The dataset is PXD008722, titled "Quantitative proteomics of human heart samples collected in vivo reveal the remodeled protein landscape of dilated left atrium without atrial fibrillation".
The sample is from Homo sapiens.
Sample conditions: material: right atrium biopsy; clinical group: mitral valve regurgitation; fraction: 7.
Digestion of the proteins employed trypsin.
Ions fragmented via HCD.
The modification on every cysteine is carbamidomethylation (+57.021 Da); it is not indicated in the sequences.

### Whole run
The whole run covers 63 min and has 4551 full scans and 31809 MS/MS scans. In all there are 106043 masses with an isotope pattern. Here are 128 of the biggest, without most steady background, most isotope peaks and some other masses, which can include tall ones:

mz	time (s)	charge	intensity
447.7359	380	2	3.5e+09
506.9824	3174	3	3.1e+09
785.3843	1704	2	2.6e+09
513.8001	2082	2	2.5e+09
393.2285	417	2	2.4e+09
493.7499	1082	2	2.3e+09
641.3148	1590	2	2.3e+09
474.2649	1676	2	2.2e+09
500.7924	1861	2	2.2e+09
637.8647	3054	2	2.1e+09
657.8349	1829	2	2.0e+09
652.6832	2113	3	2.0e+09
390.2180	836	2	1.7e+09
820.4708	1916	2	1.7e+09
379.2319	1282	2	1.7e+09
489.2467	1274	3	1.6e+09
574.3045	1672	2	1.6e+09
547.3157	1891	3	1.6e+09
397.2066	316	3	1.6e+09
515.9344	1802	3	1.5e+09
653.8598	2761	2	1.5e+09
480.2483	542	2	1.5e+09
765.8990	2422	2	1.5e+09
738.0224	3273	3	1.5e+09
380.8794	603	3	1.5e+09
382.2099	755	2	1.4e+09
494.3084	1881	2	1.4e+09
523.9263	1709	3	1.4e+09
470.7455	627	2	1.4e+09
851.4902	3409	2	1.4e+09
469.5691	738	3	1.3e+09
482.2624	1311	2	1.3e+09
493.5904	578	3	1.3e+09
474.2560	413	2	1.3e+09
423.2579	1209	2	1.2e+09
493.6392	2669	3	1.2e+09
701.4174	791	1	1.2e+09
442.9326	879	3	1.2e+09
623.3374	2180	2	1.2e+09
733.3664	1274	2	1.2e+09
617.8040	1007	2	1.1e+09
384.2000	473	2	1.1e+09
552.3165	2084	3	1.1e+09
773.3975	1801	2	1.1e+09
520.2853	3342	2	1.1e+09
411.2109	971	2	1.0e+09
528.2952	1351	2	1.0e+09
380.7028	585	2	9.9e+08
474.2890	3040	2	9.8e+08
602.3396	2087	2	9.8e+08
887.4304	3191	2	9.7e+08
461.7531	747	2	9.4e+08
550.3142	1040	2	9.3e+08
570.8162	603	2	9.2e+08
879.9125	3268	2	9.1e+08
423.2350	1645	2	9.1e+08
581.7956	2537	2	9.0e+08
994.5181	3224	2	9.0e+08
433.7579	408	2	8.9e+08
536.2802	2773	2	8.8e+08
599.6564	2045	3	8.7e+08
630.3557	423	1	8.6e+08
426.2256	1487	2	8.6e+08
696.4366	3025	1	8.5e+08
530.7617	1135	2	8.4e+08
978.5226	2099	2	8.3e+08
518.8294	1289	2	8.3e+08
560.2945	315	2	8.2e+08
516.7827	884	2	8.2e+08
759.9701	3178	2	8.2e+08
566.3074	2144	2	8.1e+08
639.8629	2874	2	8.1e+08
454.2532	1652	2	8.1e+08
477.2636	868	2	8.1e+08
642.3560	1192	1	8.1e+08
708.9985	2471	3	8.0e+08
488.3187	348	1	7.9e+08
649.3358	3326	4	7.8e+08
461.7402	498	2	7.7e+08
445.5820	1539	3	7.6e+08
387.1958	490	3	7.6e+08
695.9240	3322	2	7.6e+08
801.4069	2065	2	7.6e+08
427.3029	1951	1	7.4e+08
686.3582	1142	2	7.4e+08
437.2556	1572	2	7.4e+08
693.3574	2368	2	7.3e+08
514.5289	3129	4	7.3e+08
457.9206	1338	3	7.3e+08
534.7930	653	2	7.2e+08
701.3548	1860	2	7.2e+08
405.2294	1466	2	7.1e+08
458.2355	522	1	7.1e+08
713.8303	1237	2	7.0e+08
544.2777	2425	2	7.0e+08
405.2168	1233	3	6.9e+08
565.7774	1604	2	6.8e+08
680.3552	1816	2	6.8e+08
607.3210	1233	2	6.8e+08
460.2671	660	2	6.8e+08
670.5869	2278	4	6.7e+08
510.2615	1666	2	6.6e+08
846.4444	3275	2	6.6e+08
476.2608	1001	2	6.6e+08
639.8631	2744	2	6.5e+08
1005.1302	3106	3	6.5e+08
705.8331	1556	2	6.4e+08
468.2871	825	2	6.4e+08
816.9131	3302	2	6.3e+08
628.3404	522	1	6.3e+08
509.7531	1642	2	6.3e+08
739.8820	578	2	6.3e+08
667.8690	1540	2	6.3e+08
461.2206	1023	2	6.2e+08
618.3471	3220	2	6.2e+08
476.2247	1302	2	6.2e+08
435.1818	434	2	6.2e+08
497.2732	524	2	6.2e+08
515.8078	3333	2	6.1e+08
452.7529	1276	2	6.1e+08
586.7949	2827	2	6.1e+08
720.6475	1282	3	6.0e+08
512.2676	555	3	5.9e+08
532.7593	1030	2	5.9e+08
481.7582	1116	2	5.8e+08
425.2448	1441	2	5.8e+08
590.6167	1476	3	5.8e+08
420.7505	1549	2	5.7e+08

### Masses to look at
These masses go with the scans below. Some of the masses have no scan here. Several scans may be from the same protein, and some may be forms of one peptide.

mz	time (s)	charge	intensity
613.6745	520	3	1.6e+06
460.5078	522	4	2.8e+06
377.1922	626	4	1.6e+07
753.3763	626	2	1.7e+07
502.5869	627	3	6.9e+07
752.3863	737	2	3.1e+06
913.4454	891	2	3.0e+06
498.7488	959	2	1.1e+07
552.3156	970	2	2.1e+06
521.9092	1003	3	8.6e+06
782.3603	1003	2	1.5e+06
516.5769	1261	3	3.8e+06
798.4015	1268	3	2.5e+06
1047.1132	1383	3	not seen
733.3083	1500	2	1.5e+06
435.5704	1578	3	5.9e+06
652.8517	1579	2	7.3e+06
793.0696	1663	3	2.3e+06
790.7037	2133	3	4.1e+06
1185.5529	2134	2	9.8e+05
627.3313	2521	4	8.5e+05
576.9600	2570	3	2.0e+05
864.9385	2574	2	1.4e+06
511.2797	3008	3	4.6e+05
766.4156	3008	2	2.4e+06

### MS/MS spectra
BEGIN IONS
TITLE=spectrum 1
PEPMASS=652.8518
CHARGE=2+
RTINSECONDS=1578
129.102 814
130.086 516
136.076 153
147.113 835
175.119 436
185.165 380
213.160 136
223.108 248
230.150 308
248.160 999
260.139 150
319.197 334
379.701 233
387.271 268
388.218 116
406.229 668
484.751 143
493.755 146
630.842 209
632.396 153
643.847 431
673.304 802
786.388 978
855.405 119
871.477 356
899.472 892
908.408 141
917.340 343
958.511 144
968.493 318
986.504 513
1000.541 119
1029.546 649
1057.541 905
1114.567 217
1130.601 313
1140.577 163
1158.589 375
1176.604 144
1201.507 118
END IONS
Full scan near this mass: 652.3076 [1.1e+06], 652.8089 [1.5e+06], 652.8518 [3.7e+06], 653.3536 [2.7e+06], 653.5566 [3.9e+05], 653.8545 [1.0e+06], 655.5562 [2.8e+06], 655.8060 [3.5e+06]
Possible identities:
  TWRNDLISATK (confident)
Matched peaks: 129.102 -> y1-H2O+, 130.086 -> y1-NH3+, 147.113 -> y1+, 230.150 -> y2-H2O+, 248.160 -> y2+, 260.139 -> a2+, 319.197 -> y3+, 388.218 -> y4-H2O+, 406.229 -> y4+, 484.751 -> b8-H2O++, 493.755 -> b8++, 632.396 -> y6+, 643.847 -> precursor-H2O++, 673.304 -> b5+, 786.388 -> b6+, 871.477 -> a7+, 899.472 -> b7+, 958.511 -> a8+, 968.493 -> b8-H2O+, 986.504 -> b8+, 1000.541 -> y9-NH3+, 1029.546 -> a9+, 1057.541 -> b9+, 1130.601 -> a10+, 1140.577 -> b10-H2O+, 1158.589 -> b10+

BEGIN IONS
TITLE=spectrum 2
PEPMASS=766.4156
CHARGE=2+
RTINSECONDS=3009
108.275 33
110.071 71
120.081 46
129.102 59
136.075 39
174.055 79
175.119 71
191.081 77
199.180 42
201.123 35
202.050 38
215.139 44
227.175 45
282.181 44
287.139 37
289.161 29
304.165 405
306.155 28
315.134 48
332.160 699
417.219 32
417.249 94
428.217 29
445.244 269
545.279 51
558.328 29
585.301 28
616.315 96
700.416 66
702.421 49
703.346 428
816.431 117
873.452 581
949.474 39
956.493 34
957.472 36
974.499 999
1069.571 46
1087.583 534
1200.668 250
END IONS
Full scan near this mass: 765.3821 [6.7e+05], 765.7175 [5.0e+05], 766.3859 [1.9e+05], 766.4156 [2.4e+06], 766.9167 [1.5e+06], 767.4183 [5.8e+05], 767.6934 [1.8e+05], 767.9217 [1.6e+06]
Possible identities:
  W(diox)LLLTGISAQQNR (probable)
Matched peaks: 175.119 -> y1+, 191.081 -> a1+, 199.180 -> int(LL-CO), 201.123 -> int(IS), 215.139 -> int(LT), 227.175 -> int(LL), 289.161 -> y2+, 304.165 -> a2+, 332.160 -> b2+, 417.219 -> y3+, 417.249 -> a3+, 445.244 -> b3+, 545.279 -> y4+, 558.328 -> b4+, 616.315 -> y5+, 703.346 -> y6+, 816.431 -> y7+, 873.452 -> y8+, 956.493 -> y9-H2O+, 957.472 -> y9-NH3+, 974.499 -> y9+, 1069.571 -> y10-H2O+, 1087.583 -> y10+, 1200.668 -> y11+

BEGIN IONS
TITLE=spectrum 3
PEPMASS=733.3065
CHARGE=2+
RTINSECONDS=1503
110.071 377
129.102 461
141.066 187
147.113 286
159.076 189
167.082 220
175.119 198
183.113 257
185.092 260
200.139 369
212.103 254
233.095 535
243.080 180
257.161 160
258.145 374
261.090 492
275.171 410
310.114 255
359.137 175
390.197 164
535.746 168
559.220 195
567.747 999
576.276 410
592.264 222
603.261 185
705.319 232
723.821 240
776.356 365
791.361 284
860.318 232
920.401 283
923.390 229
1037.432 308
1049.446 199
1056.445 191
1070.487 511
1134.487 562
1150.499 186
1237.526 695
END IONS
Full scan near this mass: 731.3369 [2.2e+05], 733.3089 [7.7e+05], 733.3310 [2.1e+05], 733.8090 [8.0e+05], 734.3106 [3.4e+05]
Possible identities:
  EMAPNM(ox)AEWDQK (confident)
Matched peaks: 129.102 -> y1-H2O+, 147.113 -> y1+, 212.103 -> int(PN), 233.095 -> a2+, 243.080 -> b2-H2O+, 257.161 -> y2-H2O+, 258.145 -> y2-NH3+, 261.090 -> b2+, 275.171 -> y2+, 359.137 -> int(PNM(ox)), 390.197 -> y3+, 535.746 -> y9-CH4SO++, 559.220 -> int(PNM(ox)AE), 567.747 -> y9++, 576.276 -> y4+, 603.261 -> y10++, 705.319 -> y5+, 776.356 -> y6+, 923.390 -> y7+, 1037.432 -> y8+, 1070.487 -> y9-CH4SO+, 1134.487 -> y9+
Likely interfering peptide: QVSTEEAQAWCR (2+), giving 175.119 -> y1+, 592.264 -> y4+, 791.361 -> y6+, 920.401 -> y7+, 1049.446 -> y8+, 1150.499 -> y9+, 1237.526 -> y10+

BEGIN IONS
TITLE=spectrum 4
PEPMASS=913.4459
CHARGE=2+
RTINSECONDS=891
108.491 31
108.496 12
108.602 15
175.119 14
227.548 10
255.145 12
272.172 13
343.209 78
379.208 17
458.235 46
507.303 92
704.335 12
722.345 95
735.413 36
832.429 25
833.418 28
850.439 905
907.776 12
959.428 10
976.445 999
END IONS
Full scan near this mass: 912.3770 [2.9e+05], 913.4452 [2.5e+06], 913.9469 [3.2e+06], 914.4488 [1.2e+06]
Possible identities: not identified

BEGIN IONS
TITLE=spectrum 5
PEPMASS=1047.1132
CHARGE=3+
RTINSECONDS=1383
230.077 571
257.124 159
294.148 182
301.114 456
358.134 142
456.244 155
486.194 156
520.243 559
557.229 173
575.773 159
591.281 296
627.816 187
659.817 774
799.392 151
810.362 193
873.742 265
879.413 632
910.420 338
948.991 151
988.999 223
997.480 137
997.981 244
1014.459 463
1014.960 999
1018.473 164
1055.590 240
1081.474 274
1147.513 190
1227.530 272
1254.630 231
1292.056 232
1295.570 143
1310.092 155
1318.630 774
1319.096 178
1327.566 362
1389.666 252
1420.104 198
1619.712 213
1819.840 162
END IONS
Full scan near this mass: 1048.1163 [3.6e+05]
Possible identities:
  NDAGQAECSCQVTVDDAPASENTKAPEM(ox)K (confident)
Matched peaks: 230.077 -> b2+, 257.124 -> int(AGQ), 294.148 -> y2+, 301.114 -> b3+, 358.134 -> b4+, 456.244 -> y4-CH4SO+, 486.194 -> b5+, 520.243 -> y4+, 557.229 -> b6+, 575.773 -> y10++, 591.281 -> y5+, 627.816 -> y12-CH4SO++, 659.817 -> y12++, 810.362 -> y15++, 910.420 -> y17++, 1147.513 -> y21++, 1227.530 -> y22++, 1254.630 -> y12-CH4SO+, 1292.056 -> y23++, 1295.570 -> y24-CH4SO++, 1318.630 -> y12+, 1327.566 -> y24++, 1389.666 -> y13+, 1420.104 -> y26++, 1619.712 -> y15+, 1819.840 -> y17+

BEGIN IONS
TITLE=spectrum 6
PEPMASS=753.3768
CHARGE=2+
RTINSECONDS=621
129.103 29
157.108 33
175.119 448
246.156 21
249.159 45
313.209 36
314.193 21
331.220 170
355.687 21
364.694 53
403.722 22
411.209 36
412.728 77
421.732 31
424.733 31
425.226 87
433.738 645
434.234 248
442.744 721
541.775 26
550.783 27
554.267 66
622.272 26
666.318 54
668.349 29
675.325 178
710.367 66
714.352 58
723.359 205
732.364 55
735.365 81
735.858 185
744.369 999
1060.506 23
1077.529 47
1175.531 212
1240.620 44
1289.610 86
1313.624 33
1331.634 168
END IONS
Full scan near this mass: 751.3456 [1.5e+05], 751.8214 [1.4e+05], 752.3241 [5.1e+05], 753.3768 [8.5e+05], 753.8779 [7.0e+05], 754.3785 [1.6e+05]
Possible identities:
  YIETDPANRDRR (probable)
Matched peaks: 157.108 -> y1-H2O+, 175.119 -> y1+, 249.159 -> a2+, 313.209 -> y2-H2O+, 314.193 -> y2-NH3+, 331.220 -> y2+, 433.738 -> y7-H2O++, 434.234 -> y7-NH3++, 442.744 -> y7++, 541.775 -> y9-H2O++, 550.783 -> y9++, 554.267 -> int(PANRD), 622.272 -> b5+, 666.318 -> b11++, 710.367 -> int(PANRDR), 744.369 -> precursor-H2O++, 1060.506 -> b9+, 1175.531 -> b10+, 1313.624 -> b11-H2O+, 1331.634 -> b11+

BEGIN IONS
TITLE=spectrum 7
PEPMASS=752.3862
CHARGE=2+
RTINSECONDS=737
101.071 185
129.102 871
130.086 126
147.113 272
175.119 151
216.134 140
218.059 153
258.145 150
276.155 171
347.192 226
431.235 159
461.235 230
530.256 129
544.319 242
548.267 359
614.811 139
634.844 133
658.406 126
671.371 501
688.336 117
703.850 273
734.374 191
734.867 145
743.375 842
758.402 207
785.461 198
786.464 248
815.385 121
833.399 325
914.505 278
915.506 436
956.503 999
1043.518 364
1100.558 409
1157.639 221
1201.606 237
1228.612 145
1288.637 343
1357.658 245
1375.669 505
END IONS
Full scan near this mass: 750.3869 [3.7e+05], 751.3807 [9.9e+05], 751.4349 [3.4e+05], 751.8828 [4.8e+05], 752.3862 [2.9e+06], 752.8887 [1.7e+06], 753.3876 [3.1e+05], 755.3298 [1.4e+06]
Possible identities:
  KSSTGSPTSPLNAEK (confident)
Matched peaks: 129.102 -> y1-H2O+, 130.086 -> y1-NH3+, 147.113 -> y1+, 216.134 -> b2+, 258.145 -> y2-H2O+, 276.155 -> y2+, 347.192 -> y3+, 461.235 -> b5+, 530.256 -> b6-H2O+, 548.267 -> b6+, 614.811 -> b13++, 671.371 -> y6+, 688.336 -> y14++, 743.375 -> precursor-H2O++, 758.402 -> y7+, 815.385 -> b9-H2O+, 833.399 -> b9+, 956.503 -> y9+, 1100.558 -> y11+, 1201.606 -> y12+, 1228.612 -> b13+, 1288.637 -> y13+, 1357.658 -> b14+, 1375.669 -> y14+

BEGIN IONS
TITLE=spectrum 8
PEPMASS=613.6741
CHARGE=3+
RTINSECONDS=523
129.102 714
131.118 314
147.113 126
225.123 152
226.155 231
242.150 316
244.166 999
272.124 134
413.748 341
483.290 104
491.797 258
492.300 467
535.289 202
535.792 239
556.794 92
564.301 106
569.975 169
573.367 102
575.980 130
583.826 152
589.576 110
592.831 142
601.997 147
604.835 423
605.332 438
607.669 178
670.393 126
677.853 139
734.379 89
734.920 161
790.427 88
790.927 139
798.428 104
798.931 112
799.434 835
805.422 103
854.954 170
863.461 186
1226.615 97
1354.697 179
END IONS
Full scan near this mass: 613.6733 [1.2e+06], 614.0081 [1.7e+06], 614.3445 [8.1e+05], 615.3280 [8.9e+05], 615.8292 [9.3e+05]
Possible identities:
  LQEEQRKQENALKPK (confident)
Matched peaks: 129.102 -> y1-H2O+, 147.113 -> y1+, 225.123 -> b2-NH3+, 226.155 -> y2-H2O+, 242.150 -> b2+, 244.166 -> y2+, 575.980 -> y14+++, 607.669 -> precursor-H2O+++, 670.393 -> y11++, 734.379 -> b12++, 734.920 -> y12++, 790.427 -> y13-H2O++, 790.927 -> y13-NH3++, 798.428 -> b13++, 798.931 -> b13++ isotope, 799.434 -> y13++, 854.954 -> y14-NH3++, 863.461 -> y14++

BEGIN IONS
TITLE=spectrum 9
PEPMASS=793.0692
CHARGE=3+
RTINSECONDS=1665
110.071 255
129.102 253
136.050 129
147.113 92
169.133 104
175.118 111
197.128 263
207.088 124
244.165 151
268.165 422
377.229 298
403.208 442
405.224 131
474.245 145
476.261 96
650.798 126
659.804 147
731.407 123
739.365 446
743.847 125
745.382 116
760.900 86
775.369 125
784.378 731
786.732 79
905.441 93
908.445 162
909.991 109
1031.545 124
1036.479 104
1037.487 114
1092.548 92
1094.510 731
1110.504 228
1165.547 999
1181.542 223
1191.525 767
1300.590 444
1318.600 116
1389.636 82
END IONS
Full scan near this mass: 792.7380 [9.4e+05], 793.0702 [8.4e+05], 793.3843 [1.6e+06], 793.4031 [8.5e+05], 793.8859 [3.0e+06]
Possible identities:
  EKENIRQEISIMNCLHHPK as its M+1 isotope (possible)
Matched peaks: 110.071 -> immonium H, 129.102 -> y1-H2O+, 147.113 -> y1+, 244.165 -> y2+, 786.732 -> precursor-H2O+++, 905.441 -> y7+, 1036.479 -> y8+, 1037.487 -> y8+ isotope

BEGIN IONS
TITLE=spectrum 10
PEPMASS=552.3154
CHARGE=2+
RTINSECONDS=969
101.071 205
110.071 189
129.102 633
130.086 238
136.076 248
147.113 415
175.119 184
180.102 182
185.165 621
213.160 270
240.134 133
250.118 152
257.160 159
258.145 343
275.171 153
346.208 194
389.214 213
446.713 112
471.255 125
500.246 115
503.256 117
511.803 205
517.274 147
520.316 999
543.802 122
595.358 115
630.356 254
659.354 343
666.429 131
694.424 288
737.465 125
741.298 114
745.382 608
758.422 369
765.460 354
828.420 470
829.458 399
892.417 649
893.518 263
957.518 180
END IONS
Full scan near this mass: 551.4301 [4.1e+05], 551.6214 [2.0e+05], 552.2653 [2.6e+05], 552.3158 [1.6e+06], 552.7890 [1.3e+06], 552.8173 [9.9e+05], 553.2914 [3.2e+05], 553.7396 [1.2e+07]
Possible identities:
  RM(ox)LELVAQK (confident)
Matched peaks: 101.071 -> immonium Q, 129.102 -> y1-H2O+, 130.086 -> y1-NH3+, 147.113 -> y1+, 257.160 -> y2-H2O+, 258.145 -> y2-NH3+, 275.171 -> y2+, 346.208 -> y3+, 503.256 -> int(M(ox)LEL), 520.316 -> precursor-CH4SO++, 543.802 -> precursor-NH3++, 595.358 -> b5-CH4SO+, 659.354 -> b5+, 694.424 -> b6-CH4SO+, 758.422 -> b6+, 765.460 -> b7-CH4SO+, 829.458 -> b7+, 893.518 -> b8-CH4SO+, 957.518 -> b8+
Likely interfering peptide: VLM(ox)DLQNQK (2+), giving 213.160 -> b2+, 389.214 -> y3+, 517.274 -> y4+, 630.356 -> y5+, 745.382 -> y6+, 892.417 -> y7+

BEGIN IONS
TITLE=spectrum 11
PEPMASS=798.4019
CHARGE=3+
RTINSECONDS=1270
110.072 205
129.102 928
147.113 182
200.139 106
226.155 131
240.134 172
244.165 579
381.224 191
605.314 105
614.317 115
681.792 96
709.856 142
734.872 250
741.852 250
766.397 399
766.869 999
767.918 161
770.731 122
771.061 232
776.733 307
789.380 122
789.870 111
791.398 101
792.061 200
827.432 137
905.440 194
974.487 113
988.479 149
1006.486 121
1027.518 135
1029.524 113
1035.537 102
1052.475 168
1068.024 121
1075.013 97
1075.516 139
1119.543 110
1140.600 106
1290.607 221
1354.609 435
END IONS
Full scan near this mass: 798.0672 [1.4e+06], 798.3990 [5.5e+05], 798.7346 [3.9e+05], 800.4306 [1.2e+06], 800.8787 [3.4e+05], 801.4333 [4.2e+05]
Possible identities:
  EKENIRQEISIM(ox)NCLHHPK as its M+1 isotope (confident)
Matched peaks: 110.072 -> immonium H, 129.102 -> y1-H2O+, 147.113 -> y1+, 226.155 -> y2-H2O+, 240.134 -> b2-H2O+, 244.165 -> y2+, 381.224 -> y3+, 605.314 -> b10-H2O++, 614.317 -> b5+, 776.733 -> precursor-CH4SO+++, 791.398 -> y6+, 792.061 -> precursor-H2O+++, 905.440 -> y7+, 988.479 -> y8-CH4SO+, 1006.486 -> b16++, 1027.518 -> b8+, 1052.475 -> y8+, 1068.024 -> y17++, 1075.013 -> b17++, 1075.516 -> b17++ isotope, 1140.600 -> b9+

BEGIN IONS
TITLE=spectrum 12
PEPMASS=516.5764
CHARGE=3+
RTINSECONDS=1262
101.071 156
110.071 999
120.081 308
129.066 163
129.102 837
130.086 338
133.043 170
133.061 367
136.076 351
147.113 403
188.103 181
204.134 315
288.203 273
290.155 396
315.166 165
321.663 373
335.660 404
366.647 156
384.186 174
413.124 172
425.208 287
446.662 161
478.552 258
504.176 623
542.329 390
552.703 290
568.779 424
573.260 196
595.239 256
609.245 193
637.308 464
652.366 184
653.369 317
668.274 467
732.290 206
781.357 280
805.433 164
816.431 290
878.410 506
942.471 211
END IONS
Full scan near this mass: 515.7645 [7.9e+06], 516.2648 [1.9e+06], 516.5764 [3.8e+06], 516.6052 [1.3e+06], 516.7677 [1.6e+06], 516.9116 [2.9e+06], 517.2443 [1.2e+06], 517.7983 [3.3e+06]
Possible identities:
  HKFCPPLCTMEK (probable)
Matched peaks: 110.071 -> immonium H, 120.081 -> immonium F, 129.102 -> y1-H2O+, 130.086 -> y1-NH3+, 133.043 -> immonium C(cam), 147.113 -> y1+, 335.660 -> b5++, 384.186 -> b6++, 573.260 -> b4+, 668.274 -> y5+, 781.357 -> y6+, 878.410 -> y7+

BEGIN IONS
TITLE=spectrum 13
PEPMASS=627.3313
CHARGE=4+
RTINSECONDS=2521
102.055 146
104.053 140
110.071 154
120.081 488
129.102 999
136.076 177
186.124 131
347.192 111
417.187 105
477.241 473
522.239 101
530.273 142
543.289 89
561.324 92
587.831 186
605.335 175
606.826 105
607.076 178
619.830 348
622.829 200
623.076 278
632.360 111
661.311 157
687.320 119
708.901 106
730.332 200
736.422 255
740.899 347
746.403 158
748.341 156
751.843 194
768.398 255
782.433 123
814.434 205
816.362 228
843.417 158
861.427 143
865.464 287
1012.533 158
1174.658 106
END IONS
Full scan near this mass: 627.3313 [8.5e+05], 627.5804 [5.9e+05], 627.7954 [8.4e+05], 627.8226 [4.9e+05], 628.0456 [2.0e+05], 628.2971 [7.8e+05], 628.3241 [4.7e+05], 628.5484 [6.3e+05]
Possible identities:
  EPAHLMSLFGGKPM(ox)IIYKGGTSR (probable)
Matched peaks: 102.055 -> a1+, 104.053 -> immonium M, 110.071 -> immonium H, 120.081 -> immonium F, 136.076 -> immonium Y, 186.124 -> int(GK), 417.187 -> b4-H2O+, 477.241 -> y5+, 530.273 -> b5-H2O+, 543.289 -> y15+++, 587.831 -> y11-CH4SO++, 605.335 -> y6+, 619.830 -> y11++, 622.829 -> precursor-H2O++++, 623.076 -> precursor-NH3++++, 661.311 -> b6-H2O+, 708.901 -> y14-CH4SO++, 740.899 -> y14++, 748.341 -> b7-H2O+, 768.398 -> y7+, 782.433 -> y15-CH4SO++, 814.434 -> y15++, 861.427 -> b8-H2O+, 1174.658 -> y11-CH4SO+

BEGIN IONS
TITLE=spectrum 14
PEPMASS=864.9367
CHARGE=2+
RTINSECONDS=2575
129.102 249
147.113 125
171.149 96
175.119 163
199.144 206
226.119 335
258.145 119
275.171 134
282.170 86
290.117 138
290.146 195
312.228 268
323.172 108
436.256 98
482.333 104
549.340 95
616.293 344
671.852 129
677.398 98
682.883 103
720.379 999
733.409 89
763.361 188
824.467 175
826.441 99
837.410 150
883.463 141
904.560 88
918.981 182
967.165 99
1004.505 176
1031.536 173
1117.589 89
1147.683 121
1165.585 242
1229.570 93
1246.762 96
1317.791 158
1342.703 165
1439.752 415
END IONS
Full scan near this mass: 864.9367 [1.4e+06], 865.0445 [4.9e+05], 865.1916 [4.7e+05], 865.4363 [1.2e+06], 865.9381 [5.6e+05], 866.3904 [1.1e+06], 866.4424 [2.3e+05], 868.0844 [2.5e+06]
Possible identities:
  AAM(ox)PPQIIQFPEDQK (confident)
Matched peaks: 129.102 -> y1-H2O+, 147.113 -> y1+, 226.119 -> b3-CH4SO+, 258.145 -> y2-NH3+, 275.171 -> y2+, 290.117 -> b3+, 323.172 -> b4-CH4SO+, 436.256 -> int(PPQI), 549.340 -> int(PPQII), 616.293 -> y5+, 671.852 -> y11++, 677.398 -> int(PPQIIQ), 720.379 -> y12++, 763.361 -> y6+, 1004.505 -> y8+, 1117.589 -> y9+, 1342.703 -> y11+, 1439.752 -> y12+

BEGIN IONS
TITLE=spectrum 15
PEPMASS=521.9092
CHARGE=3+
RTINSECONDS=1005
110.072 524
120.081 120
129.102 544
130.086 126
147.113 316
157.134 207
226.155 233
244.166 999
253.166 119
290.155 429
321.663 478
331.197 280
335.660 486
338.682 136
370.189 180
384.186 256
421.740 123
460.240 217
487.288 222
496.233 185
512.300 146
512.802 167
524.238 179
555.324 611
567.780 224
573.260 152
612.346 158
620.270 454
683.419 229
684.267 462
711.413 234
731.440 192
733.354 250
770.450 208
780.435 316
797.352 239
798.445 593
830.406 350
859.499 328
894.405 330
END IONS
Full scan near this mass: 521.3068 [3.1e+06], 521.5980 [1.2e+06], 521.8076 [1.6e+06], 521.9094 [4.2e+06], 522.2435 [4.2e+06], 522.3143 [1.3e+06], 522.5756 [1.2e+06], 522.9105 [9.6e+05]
Relative to scan 12, the neutral mass is about 16.00 Da heavier. Shared peaks include scan 12's b4+, b5++, b6++ and y1+. Shifted by that mass: scan 12's y5+ to 684.267, y6+ to 797.352, y7+ to 894.405.
Possible identities:
  HKFCPPLCTM(ox)EK (confident)
Matched peaks: 110.072 -> immonium H, 120.081 -> immonium F, 129.102 -> y1-H2O+, 130.086 -> y1-NH3+, 147.113 -> y1+, 335.660 -> b5++, 384.186 -> b6++, 460.240 -> y4-CH4SO+, 496.233 -> y8++, 524.238 -> y4+, 573.260 -> b4+, 620.270 -> y5-CH4SO+, 684.267 -> y5+, 733.354 -> y6-CH4SO+, 797.352 -> y6+, 830.406 -> y7-CH4SO+, 894.405 -> y7+

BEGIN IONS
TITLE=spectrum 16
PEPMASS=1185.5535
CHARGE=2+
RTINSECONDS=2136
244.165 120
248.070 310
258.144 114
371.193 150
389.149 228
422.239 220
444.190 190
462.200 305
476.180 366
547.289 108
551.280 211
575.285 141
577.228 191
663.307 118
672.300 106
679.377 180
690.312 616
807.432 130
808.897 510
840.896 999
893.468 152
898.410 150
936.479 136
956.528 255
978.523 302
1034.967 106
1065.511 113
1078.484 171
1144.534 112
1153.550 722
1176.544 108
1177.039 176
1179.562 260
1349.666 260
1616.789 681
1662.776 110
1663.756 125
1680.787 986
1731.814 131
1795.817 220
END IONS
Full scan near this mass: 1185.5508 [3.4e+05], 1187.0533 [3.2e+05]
Possible identities:
  LTSCIDPSM(ox)GLNEEQKEFQK (probable)
  LTSCIDP(ox)SMGLNEEQKEFQK (unlikely)
Matched peaks for the leading candidate: 248.070 -> int(SC), 258.144 -> y2-NH3+, 389.149 -> int(CID), 422.239 -> y3+, 444.190 -> b4-H2O+, 462.200 -> b4+, 476.180 -> int(SCID), 547.289 -> a5+, 551.280 -> y4+, 575.285 -> b5+, 672.300 -> b6-H2O+, 679.377 -> y5+, 690.312 -> b6+, 807.432 -> y6+, 808.897 -> y14-CH4SO++, 840.896 -> y14++, 898.410 -> y15++, 936.479 -> y7+, 1034.967 -> y17++, 1065.511 -> y8+, 1078.484 -> y18++, 1153.550 -> precursor-CH4SO++, 1176.544 -> precursor-H2O++, 1177.039 -> precursor-NH3++, 1179.562 -> y9+, 1349.666 -> y11+, 1616.789 -> y14-CH4SO+, 1662.776 -> y14-H2O+, 1663.756 -> y14-NH3+, 1680.787 -> y14+, 1731.814 -> y15-CH4SO+, 1795.817 -> y15+

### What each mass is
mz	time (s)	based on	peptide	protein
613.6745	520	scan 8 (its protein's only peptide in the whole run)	LQEEQRKQENALKPK	MRPL52 (rests on one peptide)
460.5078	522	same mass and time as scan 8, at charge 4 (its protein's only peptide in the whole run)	LQEEQRKQENALKPK	MRPL52 (rests on one peptide)
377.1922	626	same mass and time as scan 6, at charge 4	YIETDPANRDRR	GSN
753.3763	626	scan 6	YIETDPANRDRR	GSN
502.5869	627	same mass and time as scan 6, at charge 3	YIETDPANRDRR	GSN
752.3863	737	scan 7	KSSTGSPTSPLNAEK	MYLK
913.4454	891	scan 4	unknown	-
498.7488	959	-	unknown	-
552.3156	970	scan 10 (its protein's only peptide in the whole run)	RM(ox)LELVAQK	UBXN1 (rests on one peptide)
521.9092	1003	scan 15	HKFCPPLCTM(ox)EK	ACAD8
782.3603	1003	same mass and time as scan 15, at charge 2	HKFCPPLCTM(ox)EK	ACAD8
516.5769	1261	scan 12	HKFCPPLCTMEK	ACAD8
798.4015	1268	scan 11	EKENIRQEISIM(ox)NCLHHPK as its M+1 isotope	MYLK
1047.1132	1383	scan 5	NDAGQAECSCQVTVDDAPASENTKAPEM(ox)K	MYLK
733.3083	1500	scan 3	EMAPNM(ox)AEWDQK	ACAD8
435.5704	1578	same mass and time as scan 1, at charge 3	TWRNDLISATK	ITIH2
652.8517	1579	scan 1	TWRNDLISATK	ITIH2
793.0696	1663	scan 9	EKENIRQEISIMNCLHHPK as its M+1 isotope (uncertain)	MYLK, if the peptide is right
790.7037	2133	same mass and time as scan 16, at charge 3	LTSCIDPSM(ox)GLNEEQKEFQK (site uncertain)	ACAD8
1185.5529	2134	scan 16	LTSCIDPSM(ox)GLNEEQKEFQK (site uncertain)	ACAD8
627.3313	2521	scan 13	EPAHLMSLFGGKPM(ox)IIYKGGTSR	GSN
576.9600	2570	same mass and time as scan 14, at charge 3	AAM(ox)PPQIIQFPEDQK	MYLK
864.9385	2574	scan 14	AAM(ox)PPQIIQFPEDQK	MYLK
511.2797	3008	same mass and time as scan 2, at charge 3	W(diox)LLLTGISAQQNR	CLTC
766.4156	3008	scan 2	W(diox)LLLTGISAQQNR	CLTC

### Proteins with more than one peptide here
- Scans 3, 12, 15 and 16: 3 peptides of Isobutyryl-CoA dehydrogenase, mitochondrial (ACAD8, Q9UKU7). These scans cover residues 31-50, 59-70 and 143-154 of its 415 residues.
- Scans 5, 7, 11 and 14: 4 peptides of Myosin light chain kinase, smooth muscle (MYLK, Q15746). These scans cover residues 1174-1202, 1234-1248, 1502-1520 and 1771-1785 of its 1914 residues. Scan 9 may belong here too.
- Scans 6 and 13: 2 peptides of Gelsolin (GSN, P06396). These scans cover residues 531-553 and 730-741 of its 782 residues.